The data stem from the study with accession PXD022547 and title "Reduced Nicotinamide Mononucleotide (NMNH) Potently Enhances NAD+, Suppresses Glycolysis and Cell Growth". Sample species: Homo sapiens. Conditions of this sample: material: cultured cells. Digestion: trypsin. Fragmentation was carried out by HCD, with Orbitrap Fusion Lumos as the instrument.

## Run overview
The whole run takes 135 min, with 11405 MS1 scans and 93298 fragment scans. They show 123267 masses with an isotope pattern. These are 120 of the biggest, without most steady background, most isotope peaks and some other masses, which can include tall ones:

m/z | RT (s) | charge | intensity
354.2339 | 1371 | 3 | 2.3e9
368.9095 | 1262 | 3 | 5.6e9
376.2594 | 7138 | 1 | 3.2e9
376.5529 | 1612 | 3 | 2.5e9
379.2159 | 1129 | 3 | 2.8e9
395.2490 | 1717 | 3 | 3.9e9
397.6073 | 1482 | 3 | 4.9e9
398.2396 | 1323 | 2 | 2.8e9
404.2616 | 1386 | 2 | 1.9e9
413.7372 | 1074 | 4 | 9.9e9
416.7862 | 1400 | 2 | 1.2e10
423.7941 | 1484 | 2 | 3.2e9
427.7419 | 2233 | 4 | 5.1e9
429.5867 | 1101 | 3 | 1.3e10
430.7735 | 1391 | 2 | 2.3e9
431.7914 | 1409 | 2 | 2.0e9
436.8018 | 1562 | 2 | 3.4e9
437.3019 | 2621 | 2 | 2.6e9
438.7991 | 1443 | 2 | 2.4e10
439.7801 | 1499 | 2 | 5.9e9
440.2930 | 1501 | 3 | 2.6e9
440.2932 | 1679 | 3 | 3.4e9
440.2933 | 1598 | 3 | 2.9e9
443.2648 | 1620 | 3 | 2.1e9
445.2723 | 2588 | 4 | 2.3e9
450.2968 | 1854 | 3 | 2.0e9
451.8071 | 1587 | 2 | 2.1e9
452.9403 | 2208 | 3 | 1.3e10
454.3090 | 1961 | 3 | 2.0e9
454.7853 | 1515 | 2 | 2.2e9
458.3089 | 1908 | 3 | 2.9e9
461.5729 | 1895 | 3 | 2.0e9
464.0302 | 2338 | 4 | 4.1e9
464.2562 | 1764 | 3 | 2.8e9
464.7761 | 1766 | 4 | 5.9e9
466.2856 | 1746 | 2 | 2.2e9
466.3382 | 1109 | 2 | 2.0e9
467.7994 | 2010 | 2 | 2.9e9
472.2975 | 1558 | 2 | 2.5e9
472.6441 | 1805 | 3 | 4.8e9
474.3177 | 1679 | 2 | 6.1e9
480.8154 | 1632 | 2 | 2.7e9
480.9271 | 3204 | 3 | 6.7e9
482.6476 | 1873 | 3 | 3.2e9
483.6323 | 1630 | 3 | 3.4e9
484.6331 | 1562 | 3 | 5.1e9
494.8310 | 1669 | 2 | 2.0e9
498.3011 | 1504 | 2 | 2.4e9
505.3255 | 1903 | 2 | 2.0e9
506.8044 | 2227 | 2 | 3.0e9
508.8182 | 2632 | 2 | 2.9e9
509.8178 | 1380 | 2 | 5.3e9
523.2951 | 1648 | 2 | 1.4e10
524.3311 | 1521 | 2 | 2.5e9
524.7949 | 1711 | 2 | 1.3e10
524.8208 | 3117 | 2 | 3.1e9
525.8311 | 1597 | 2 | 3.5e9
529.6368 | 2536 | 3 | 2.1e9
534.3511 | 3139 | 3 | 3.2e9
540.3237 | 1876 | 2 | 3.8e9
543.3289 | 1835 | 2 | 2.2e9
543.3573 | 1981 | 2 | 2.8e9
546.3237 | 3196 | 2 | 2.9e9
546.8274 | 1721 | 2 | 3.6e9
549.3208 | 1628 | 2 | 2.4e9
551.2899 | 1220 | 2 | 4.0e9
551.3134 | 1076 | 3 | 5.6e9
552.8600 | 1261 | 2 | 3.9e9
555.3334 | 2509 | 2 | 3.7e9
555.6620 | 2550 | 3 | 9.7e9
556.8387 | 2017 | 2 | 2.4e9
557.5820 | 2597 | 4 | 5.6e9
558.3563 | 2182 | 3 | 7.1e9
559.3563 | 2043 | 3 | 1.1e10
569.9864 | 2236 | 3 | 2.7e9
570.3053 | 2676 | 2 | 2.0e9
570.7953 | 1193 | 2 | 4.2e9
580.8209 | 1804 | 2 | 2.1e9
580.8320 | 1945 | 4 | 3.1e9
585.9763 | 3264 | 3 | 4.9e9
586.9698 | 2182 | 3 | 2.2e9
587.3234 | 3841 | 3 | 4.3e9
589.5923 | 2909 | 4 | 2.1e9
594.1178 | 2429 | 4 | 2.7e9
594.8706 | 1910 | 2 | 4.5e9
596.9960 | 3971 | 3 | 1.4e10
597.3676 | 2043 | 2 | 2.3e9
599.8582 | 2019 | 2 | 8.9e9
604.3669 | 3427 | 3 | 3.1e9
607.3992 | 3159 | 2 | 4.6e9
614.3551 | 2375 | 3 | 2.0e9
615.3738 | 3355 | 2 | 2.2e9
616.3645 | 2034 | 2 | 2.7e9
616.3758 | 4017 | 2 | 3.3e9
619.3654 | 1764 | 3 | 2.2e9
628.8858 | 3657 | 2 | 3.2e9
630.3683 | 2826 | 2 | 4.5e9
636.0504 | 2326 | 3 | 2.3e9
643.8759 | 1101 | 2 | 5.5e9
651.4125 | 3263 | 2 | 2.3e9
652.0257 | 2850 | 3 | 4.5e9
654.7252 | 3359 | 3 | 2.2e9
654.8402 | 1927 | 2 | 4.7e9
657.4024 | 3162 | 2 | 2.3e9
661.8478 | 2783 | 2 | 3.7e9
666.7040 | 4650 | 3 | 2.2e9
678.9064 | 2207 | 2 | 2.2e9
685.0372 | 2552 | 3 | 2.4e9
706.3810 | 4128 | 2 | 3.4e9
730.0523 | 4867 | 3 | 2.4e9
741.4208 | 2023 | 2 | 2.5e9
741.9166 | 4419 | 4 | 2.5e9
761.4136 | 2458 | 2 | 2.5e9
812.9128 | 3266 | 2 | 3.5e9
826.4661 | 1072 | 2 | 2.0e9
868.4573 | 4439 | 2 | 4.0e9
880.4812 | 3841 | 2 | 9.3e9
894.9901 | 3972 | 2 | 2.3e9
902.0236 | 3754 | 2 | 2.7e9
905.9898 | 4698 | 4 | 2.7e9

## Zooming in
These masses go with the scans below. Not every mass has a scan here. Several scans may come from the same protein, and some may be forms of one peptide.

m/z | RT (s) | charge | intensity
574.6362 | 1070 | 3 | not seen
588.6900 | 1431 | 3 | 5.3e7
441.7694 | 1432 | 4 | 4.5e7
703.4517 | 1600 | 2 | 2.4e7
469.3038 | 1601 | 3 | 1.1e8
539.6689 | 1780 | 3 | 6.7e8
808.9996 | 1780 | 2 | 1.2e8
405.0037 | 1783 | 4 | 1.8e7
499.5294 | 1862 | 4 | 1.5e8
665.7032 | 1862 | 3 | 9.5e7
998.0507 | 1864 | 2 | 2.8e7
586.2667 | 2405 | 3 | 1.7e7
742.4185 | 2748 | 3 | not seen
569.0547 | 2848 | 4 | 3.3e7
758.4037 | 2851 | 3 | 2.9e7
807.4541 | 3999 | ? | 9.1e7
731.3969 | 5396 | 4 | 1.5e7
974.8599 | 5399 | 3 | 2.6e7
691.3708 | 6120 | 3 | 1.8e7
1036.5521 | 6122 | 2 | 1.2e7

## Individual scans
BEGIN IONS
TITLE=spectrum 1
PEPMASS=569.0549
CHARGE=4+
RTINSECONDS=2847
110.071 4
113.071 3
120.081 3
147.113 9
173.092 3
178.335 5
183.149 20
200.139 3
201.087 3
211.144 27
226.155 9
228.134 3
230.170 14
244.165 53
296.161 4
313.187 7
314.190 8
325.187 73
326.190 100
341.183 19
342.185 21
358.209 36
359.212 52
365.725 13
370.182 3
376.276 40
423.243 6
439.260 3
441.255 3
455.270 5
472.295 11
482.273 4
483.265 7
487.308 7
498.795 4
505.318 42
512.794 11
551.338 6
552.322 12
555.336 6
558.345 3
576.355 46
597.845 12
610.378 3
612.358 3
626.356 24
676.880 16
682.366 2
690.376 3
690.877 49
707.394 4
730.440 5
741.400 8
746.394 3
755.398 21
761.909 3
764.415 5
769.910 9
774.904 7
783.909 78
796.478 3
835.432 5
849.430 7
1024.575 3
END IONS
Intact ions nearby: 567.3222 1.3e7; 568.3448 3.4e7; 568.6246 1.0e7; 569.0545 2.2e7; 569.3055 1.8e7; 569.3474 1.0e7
Best match: RK(+229.16)TDFFIGGEEGMAEK(+229.16), probability 99%
Peak labels: immonium F (120.081); int IGG (228.134); cleaved tag (230.170); b4^2 (365.725); y1 (376.276); b5^2 (439.260); y2-18 (487.308); y2 (505.318); b6^2 (512.794); y3-18 (558.345); y3 (576.355); b8^2 (597.845); b9^2 (626.356); b10-17^2 (682.366); b10^2 (690.877); y4 (707.394); b4 (730.440); b11^2 (755.398); y5 (764.415); b12-18^2 (774.904); b12^2 (783.909); b13^2 (849.430); b6 (1024.575)

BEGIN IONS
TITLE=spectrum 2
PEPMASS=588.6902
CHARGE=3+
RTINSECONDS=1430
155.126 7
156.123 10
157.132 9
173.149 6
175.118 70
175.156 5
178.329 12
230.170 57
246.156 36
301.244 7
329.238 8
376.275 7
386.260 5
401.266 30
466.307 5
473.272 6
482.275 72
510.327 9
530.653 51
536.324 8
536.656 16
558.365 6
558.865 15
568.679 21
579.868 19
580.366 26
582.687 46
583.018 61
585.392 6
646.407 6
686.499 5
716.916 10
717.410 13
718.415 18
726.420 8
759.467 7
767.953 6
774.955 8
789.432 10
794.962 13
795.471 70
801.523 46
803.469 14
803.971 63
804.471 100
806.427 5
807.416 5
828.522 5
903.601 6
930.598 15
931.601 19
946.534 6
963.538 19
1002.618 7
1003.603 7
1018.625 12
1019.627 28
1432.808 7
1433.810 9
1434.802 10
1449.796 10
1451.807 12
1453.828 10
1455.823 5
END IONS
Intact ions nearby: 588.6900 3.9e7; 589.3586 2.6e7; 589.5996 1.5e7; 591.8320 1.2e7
Best match: (+229.16)-VK(+229.16)DASAK(+229.16)SDR, probability 90%
Peak labels: y1 (175.118); cleaved tag (230.170); a1 (301.244); b1 (329.238); b3^2 (401.266); y7-18^2 (473.272); y7^2 (482.275); p-18^3 (582.687); p-17^3 (583.018); b2 (686.499); y4-17 (717.410); y9^2 (718.415); b9^2 (795.471); b3 (801.523); y7 (963.538)

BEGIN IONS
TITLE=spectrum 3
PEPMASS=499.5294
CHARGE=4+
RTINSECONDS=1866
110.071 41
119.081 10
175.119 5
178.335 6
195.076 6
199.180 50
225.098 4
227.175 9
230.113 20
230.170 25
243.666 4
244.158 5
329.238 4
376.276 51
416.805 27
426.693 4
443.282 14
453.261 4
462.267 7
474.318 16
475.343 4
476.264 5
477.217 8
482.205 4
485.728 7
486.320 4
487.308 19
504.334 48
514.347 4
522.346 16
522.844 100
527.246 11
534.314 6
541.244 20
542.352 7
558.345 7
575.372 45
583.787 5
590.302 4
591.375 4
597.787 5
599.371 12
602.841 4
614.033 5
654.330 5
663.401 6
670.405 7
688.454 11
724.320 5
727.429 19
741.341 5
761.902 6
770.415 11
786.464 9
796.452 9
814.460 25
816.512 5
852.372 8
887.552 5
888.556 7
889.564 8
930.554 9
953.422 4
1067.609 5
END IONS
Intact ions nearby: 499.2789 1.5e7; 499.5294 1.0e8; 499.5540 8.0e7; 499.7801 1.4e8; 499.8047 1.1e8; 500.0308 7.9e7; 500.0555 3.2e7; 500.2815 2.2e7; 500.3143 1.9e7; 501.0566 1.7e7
Best match: LITQTFSHHNQLAQK(+229.16), probability 99%
Peak labels: immonium H (110.071); a2 (199.180); int SH (225.098); b2 (227.175); int TQ (230.113); cleaved tag (230.170); y2-17^2 (244.158); y1 (376.276); y2-17 (487.308); y2 (504.334); y7^2 (534.314); y3-17 (558.345); y3 (575.372); b10^2 (590.302); y8^2 (602.841); b11^2 (654.330); y4 (688.454); y11-17^2 (761.902); y11^2 (770.415); y5 (816.512); y6 (930.554); y7 (1067.609)

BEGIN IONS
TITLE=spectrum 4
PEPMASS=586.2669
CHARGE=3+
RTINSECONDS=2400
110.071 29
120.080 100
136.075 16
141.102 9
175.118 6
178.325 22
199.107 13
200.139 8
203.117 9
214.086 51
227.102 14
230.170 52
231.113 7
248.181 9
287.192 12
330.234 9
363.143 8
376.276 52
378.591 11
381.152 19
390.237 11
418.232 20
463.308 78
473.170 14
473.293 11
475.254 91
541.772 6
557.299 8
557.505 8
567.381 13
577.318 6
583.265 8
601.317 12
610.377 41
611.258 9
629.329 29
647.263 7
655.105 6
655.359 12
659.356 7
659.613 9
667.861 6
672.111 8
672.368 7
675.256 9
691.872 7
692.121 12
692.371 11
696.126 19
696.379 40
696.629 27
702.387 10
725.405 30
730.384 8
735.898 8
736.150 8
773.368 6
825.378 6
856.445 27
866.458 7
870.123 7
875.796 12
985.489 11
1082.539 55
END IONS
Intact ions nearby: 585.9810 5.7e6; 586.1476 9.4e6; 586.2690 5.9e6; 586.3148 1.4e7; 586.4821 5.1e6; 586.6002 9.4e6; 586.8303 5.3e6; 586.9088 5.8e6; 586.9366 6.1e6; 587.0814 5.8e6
Best match: FM(+15.99)DQHPEMDFSK(+229.16), probability 99%
Peak labels: immonium H (110.071); immonium F (120.080); cleaved tag (230.170); b2-64 (231.113); y1 (376.276); int DQH (381.152); y2 (463.308); int PEMD (473.170); y7^2 (541.772); y3 (610.377); b5-64 (611.258); a5 (647.263); b5 (675.256); y4 (725.405); y5 (856.445); y6 (985.489); y7 (1082.539)

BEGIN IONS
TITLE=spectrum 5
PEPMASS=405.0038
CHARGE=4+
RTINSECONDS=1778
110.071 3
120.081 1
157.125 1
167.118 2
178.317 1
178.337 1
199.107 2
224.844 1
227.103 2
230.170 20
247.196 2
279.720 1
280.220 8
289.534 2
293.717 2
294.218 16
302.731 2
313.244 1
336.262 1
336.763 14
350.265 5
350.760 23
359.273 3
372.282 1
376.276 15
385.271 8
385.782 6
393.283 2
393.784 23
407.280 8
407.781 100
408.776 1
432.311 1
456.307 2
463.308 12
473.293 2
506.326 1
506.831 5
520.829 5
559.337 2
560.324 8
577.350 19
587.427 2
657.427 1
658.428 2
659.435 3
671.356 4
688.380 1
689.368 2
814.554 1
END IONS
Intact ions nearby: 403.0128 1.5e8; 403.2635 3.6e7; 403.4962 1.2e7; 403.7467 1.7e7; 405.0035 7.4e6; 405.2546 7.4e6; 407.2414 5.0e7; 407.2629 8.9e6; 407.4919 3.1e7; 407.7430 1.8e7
Best match: (+229.16)-K(+229.16)INPENSK(+229.16), probability 99%
Peak labels: int PE-28 (199.107); int PE (227.103); cleaved tag (230.170); b1^2 (294.218); b2^2 (350.760); y1 (376.276); b3^2 (407.781); b4^2 (456.307); y2 (463.308); b5^2 (520.829); y3-18 (559.337); y3-17 (560.324); y3 (577.350); b1 (587.427); y4-18 (688.380); y4-17 (689.368); b3 (814.554)

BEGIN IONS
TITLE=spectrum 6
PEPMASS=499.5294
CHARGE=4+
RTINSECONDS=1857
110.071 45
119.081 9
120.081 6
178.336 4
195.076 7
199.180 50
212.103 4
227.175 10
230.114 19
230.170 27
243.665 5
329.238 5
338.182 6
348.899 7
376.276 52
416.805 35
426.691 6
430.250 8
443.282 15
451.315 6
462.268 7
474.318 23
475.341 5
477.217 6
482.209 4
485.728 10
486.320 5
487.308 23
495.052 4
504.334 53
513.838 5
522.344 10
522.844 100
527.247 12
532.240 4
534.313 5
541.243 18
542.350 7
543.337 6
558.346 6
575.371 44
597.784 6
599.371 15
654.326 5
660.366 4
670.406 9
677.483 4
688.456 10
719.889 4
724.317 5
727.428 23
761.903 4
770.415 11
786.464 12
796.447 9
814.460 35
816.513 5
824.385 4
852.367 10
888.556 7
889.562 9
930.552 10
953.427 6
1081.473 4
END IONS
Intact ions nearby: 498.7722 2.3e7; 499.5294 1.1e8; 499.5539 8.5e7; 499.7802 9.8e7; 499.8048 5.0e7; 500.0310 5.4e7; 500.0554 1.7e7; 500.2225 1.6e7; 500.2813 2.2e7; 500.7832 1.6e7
The same precursor as scan 3 and at about the same time. Shared peaks include scan 3's y1, y2, y3, y4, y5, y6, y7^2 and y11^2.
Best match: LITQTFSHHNQLAQK(+229.16), probability 99%
Peak labels: immonium H (110.071); immonium F (120.081); a2 (199.180); b2 (227.175); cleaved tag (230.170); y1 (376.276); y2-18 (486.320); y2-17 (487.308); y2 (504.334); y7^2 (534.313); y3-17 (558.346); y3 (575.371); b11^2 (654.326); y4 (688.456); y10^2 (719.889); y11-17^2 (761.903); y11^2 (770.415); y5 (816.513); y6 (930.552)

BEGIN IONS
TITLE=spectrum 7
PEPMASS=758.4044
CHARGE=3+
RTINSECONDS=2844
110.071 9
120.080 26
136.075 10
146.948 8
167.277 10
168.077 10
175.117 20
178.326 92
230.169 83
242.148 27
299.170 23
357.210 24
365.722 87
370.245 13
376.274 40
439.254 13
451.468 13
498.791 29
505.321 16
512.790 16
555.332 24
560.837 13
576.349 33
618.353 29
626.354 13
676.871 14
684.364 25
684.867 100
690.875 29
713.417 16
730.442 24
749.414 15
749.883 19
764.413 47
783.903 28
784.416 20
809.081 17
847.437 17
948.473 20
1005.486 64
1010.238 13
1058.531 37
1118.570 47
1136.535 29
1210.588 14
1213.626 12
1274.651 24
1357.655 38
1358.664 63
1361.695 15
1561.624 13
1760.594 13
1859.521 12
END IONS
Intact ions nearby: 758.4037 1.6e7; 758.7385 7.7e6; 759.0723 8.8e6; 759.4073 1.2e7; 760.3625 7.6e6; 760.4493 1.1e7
The same neutral mass as scan 1, in a different charge state and at about the same time. Recurring here: that scan's b6^2, b9^2, b10^2, b12^2, y1, y2, y3 and y5.
Best match: RK(+229.16)TDFFIGGEEGMAEK(+229.16), probability 99%
Peak labels: immonium F (120.080); cleaved tag (230.169); b4-17^2 (357.210); b4^2 (365.722); y1 (376.274); b5^2 (439.254); y2 (505.321); b6^2 (512.790); y3 (576.349); b9^2 (626.354); b10^2 (690.875); b4-17 (713.417); b4 (730.442); y5 (764.413); b12^2 (783.903); y7-17 (1005.486); y9 (1136.535)

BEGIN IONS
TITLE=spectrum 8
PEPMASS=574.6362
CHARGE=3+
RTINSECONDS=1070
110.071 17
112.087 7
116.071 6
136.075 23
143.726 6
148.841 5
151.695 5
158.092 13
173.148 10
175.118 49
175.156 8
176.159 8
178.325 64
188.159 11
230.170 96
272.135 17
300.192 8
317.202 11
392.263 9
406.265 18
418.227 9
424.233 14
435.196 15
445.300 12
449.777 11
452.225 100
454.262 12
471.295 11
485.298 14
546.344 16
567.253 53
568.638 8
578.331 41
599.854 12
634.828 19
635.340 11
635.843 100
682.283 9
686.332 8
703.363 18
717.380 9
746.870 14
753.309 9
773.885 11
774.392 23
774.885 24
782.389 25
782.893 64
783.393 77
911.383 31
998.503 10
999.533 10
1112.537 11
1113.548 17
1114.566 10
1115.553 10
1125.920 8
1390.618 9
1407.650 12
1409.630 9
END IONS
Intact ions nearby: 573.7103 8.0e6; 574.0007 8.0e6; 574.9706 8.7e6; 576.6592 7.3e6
Best match: (+229.16)-SHK(+229.16)SAADDYNR, probability 99%
Peak labels: immonium H (110.071); immonium R-17 (112.087); immonium Y (136.075); y1-17 (158.092); y1 (175.118); cleaved tag (230.170); y2-17 (272.135); b1 (317.202); b3^2 (406.265); y3-17 (435.196); int K(+229.16)S (445.300); b4^2 (449.777); y3 (452.225); b2 (454.262); b5^2 (485.298); y4 (567.253); p-18^3 (568.638); b7^2 (578.331); y9^2 (634.828); b8^2 (635.843); y5 (682.283); y10^2 (703.363); b9^2 (717.380); y6 (753.309); b10^2 (774.392); y8 (911.383)

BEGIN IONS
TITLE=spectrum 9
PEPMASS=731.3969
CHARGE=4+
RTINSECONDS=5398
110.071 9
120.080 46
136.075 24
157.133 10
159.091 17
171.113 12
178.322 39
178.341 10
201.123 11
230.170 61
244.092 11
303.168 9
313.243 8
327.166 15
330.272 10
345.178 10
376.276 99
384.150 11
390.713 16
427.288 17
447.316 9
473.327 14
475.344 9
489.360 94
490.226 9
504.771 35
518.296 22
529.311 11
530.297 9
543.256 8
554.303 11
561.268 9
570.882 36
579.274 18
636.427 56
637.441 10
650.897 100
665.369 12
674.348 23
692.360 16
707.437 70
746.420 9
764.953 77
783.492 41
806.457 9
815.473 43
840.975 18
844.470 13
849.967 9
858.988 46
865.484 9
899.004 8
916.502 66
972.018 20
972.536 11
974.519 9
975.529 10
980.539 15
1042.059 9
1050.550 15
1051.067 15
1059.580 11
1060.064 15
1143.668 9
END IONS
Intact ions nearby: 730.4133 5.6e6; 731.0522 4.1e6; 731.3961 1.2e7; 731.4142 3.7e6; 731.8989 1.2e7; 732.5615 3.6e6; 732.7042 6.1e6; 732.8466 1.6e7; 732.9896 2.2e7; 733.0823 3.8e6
Best match: IGSSLYALGTQDSTDIC(+57.02)K(+229.16)FFLK(+229.16), probability 99%
Peak labels: immonium F (120.080); immonium Y (136.075); b2 (171.113); int SL (201.123); cleaved tag (230.170); int QD (244.092); b4-18 (327.166); b4 (345.178); y1 (376.276); y2 (489.360); int C(+57.02)K(+229.16) (518.296); y5^2 (570.882); y3 (636.427); y6^2 (650.897); int C(+57.02)K(+229.16)F (665.369); b7-18 (674.348); b7 (692.360); y7^2 (707.437); y8^2 (764.953); y4 (783.492); y9^2 (815.473); y10^2 (858.988); y11^2 (916.502); y12-17^2 (972.018); y12^2 (980.539); y14-18^2 (1050.550); y14-17^2 (1051.067); y14^2 (1059.580)

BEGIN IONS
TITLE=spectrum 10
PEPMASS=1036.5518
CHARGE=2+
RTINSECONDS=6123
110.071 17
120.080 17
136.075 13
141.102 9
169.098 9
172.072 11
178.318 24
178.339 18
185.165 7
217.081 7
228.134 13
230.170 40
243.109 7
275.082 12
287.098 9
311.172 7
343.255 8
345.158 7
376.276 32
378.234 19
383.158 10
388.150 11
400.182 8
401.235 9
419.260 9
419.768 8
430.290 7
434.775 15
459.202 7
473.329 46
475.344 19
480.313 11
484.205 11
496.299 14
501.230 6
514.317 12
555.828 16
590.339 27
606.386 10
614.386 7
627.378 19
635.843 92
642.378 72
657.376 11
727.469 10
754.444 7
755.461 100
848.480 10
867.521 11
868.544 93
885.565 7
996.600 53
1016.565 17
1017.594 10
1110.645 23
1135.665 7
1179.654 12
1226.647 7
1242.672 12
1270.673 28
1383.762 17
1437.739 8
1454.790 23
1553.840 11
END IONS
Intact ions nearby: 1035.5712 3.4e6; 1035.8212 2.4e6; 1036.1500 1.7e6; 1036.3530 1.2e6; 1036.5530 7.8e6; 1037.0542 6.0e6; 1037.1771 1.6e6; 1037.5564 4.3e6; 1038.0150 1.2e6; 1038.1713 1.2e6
Best match: (+229.16)-GNLQLLQNC(+57.02)LAVLNGDT, probability 99%
Peak labels: y2-18 (217.081); cleaved tag (230.170); int NGD (287.098); int C(+57.02)LA (345.158); y4-18 (388.150); int LNGD (400.182); b2 (401.235); int NC(+57.02)LA (459.202); y5-18 (501.230); b3 (514.317); b4 (642.378); a5 (727.469); b5 (755.461); b6 (868.544); b7 (996.600); b8 (1110.645); a9 (1242.672); b9 (1270.673); b10 (1383.762); b11 (1454.790)

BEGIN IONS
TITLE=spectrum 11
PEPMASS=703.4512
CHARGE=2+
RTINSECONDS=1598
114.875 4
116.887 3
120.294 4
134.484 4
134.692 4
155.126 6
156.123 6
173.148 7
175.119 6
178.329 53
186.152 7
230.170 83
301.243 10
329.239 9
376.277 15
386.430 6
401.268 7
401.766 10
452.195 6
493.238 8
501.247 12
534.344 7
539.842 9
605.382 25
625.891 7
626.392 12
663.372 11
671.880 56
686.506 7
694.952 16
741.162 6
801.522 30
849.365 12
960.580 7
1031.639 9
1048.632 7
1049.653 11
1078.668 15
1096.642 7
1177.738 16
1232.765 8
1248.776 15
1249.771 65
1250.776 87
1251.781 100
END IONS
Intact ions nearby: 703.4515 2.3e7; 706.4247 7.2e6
Against scan 2, this peptide measures about 358.16 Da lighter. Shared peaks include that scan's b1, b2 and b3. Moved by the same mass: scan 2's y7 to 605.382 (y4 here).
Best match: (+229.16)-VK(+229.16)DASAK(+229.16), probability 90%
Peak labels: cleaved tag (230.170); a1 (301.243); b1 (329.239); y1 (376.277); y3 (534.344); y4 (605.382); b2 (686.506); b3 (801.522)

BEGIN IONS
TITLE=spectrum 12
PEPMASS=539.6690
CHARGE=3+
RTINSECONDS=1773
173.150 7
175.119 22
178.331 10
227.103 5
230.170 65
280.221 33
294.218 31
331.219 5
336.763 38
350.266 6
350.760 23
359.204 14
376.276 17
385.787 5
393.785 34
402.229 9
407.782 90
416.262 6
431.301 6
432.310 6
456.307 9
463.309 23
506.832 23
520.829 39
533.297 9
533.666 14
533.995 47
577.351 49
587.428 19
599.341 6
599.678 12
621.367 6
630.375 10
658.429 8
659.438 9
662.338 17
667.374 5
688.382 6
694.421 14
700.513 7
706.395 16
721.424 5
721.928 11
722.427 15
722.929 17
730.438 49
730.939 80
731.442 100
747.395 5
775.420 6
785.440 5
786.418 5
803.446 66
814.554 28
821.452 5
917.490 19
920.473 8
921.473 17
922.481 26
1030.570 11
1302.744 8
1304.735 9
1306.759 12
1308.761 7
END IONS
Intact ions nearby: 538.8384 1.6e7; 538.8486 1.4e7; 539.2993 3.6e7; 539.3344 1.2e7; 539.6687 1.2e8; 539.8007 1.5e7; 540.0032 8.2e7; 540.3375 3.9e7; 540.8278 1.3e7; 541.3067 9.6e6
The same neutral mass as scan 5, in a different charge state and at about the same time. Recurring here: that scan's b2^2, b3, b3^2, b4^2, b5^2, y1, y2 and y3.
Best match: (+229.16)-K(+229.16)INPENSK(+229.16), probability 99%
Peak labels: int PE (227.103); cleaved tag (230.170); b1^2 (294.218); b2^2 (350.760); y1 (376.276); y5^2 (402.229); b3^2 (407.782); b4^2 (456.307); y2 (463.309); b5^2 (520.829); p-18^3 (533.666); p-17^3 (533.995); y3 (577.351); b1 (587.428); b7^2 (621.367); y4-18 (688.382); b2 (700.513); y4 (706.395); y5-18 (785.440); y5-17 (786.418); y5 (803.446); b3 (814.554); y6 (917.490); y7 (1030.570)
Looks chimeric with: (+229.16)-TAMELQR, 2+, precursor 539.30. Ions: y1 (175.119); y3 (416.262); b3 (533.297); b4 (662.338); b5 (775.420)

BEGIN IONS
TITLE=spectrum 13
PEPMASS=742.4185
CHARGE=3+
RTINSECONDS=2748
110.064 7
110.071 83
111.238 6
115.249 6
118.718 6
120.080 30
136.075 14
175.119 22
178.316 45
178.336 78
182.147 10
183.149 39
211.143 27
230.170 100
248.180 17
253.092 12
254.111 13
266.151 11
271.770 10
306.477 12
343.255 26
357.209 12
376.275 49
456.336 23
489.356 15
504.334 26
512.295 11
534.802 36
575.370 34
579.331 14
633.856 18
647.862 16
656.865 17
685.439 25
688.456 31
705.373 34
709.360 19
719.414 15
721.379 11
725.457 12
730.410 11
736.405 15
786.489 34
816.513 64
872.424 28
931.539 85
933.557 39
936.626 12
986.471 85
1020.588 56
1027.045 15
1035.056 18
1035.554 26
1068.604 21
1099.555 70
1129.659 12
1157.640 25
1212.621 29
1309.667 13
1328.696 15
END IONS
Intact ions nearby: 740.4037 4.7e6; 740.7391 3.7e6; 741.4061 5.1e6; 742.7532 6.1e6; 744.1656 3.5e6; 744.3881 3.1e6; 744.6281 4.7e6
Relative to scan 3, the neutral mass is about 230.15 Da heavier. Recurring here: scan 3's y1, y2, y3, y4 and y5. Moved by the same mass, divided by the ion's charge: that scan's b10^2 to 705.373.
Best match: (+229.16)-LITQTFSHHN(+0.98)QLAQK(+229.16), probability 99%
Peak labels: immonium H (110.071); immonium F (120.080); cleaved tag (230.170); int HN(+0.98) (253.092); b1 (343.255); y1 (376.275); b2 (456.336); y2 (504.334); y7^2 (534.802); y3 (575.370); b8^2 (579.331); b9^2 (647.862); b4 (685.439); y4 (688.456); b10^2 (705.373); p-18^3 (736.405); b5 (786.489); y5 (816.513); y6 (931.539); b6 (933.557); b7 (1020.588); y7 (1068.604); a8 (1129.659); b8 (1157.640)

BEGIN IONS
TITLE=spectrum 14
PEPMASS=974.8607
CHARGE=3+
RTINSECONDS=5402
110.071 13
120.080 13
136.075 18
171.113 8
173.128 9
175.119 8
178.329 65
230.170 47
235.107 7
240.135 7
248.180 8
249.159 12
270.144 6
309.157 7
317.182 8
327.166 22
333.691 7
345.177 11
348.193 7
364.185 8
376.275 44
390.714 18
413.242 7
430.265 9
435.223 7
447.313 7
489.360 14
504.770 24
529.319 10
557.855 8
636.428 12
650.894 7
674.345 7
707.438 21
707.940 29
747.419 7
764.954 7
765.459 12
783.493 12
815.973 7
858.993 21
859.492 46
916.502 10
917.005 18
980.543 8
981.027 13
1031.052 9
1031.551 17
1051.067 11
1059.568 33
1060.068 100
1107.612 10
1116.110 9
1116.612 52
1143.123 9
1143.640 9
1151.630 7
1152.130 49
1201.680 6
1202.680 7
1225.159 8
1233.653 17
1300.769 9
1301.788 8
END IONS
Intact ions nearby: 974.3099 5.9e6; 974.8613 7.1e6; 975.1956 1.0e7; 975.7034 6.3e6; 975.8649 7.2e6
Same neutral mass as scan 9, at another charge and at about the same time. The peaks in common include scan 9's y4, y6^2, y7^2, y8^2, y10^2, y11^2, y12^2 and y14^2.
Best match: IGSSLYALGTQDSTDIC(+57.02)K(+229.16)FFLK(+229.16), probability 99%
Peak labels: immonium F (120.080); immonium Y (136.075); b2 (171.113); cleaved tag (230.170); b3-18 (240.135); a4 (317.182); b4-18 (327.166); b4 (345.177); int LYA (348.193); int SLY (364.185); y1 (376.275); int SLYA (435.223); y2 (489.360); y3 (636.428); y6^2 (650.894); b7-18 (674.345); y7^2 (707.438); y7^2 isotope (707.940); y8^2 (764.954); y8^2 isotope (765.459); y4 (783.493); y10^2 (858.993); y11^2 (916.502); y11^2 isotope (917.005); y12^2 (980.543); y13^2 (1031.052); y13^2 isotope (1031.551); y14^2 (1059.568); y15^2 (1116.110); y16-17^2 (1143.123); y16^2 (1151.630)

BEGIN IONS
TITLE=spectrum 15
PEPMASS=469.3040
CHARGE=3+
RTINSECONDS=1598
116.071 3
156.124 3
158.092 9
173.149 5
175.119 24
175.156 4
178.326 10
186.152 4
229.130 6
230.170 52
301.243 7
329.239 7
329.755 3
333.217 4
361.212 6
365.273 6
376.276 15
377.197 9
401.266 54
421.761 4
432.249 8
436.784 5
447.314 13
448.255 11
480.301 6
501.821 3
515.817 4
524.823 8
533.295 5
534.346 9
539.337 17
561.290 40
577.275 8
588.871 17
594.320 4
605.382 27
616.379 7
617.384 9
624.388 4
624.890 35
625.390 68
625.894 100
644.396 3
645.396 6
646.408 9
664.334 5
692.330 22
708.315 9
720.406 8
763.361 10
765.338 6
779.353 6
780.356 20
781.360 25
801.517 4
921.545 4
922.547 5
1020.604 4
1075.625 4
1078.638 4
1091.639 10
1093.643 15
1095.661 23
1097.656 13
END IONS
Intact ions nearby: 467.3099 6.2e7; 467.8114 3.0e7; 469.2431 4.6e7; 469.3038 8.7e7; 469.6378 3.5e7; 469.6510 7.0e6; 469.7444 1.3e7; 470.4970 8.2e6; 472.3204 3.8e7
Same neutral mass as scan 11, in a different charge state and at about the same time. Recurring here: that scan's b1, b3, y1, y3 and y4.
Best match: (+229.16)-VK(+229.16)DASAK(+229.16), probability 99%
Peak labels: cleaved tag (230.170); a1 (301.243); b1 (329.239); y1 (376.276); b3^2 (401.266); b4^2 (436.784); y2 (447.314); b5^2 (480.301); b6^2 (515.817); y3 (534.346); y6^2 (539.337); y4 (605.382); y5 (720.406); b3 (801.517)

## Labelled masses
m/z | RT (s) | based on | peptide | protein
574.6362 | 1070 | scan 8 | (+229.16)-SHK(+229.16)SAADDYNR | SNX6
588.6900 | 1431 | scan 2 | (+229.16)-VK(+229.16)DASAK(+229.16)SDR | SNX6
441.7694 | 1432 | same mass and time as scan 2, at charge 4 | (+229.16)-VK(+229.16)DASAK(+229.16)SDR | SNX6
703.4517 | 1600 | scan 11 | (+229.16)-VK(+229.16)DASAK(+229.16) | SNX6
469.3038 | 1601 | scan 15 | (+229.16)-VK(+229.16)DASAK(+229.16) | SNX6
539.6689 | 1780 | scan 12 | (+229.16)-K(+229.16)INPENSK(+229.16) | NUDC
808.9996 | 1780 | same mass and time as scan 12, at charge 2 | (+229.16)-K(+229.16)INPENSK(+229.16) | NUDC
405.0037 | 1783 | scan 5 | (+229.16)-K(+229.16)INPENSK(+229.16) | NUDC
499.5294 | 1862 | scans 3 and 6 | LITQTFSHHNQLAQK(+229.16) | NUDC
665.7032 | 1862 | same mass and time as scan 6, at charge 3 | LITQTFSHHNQLAQK(+229.16) | NUDC
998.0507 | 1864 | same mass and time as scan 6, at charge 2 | LITQTFSHHNQLAQK(+229.16) | NUDC
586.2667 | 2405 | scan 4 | FM(+15.99)DQHPEMDFSK(+229.16) | NUDC
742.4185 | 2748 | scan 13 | (+229.16)-LITQTFSHHN(+0.98)QLAQK(+229.16) | NUDC
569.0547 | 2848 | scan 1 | RK(+229.16)TDFFIGGEEGMAEK(+229.16) | NUDC
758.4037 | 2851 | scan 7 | RK(+229.16)TDFFIGGEEGMAEK(+229.16) | NUDC
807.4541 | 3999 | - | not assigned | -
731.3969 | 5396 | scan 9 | IGSSLYALGTQDSTDIC(+57.02)K(+229.16)FFLK(+229.16) | SNX6
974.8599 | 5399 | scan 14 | IGSSLYALGTQDSTDIC(+57.02)K(+229.16)FFLK(+229.16) | SNX6
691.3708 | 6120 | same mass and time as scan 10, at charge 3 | (+229.16)-GNLQLLQNC(+57.02)LAVLNGDT | SNX6
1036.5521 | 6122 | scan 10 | (+229.16)-GNLQLLQNC(+57.02)LAVLNGDT | SNX6

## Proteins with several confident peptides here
- Scans 1, 3, 4, 5, 6, 7, 12 and 13: 4 peptides of Nuclear migration protein nudC (NUDC, Q9Y266). These scans cover residues 38-68, 268-275 and 316-327 of its 331 residues.
- Scans 2, 8, 9, 10, 11, 14 and 15: 5 peptides of Sorting nexin-6 (SNX6, Q9UNH7). These scans cover residues 224-233, 237-269 and 390-406 of its 406 residues.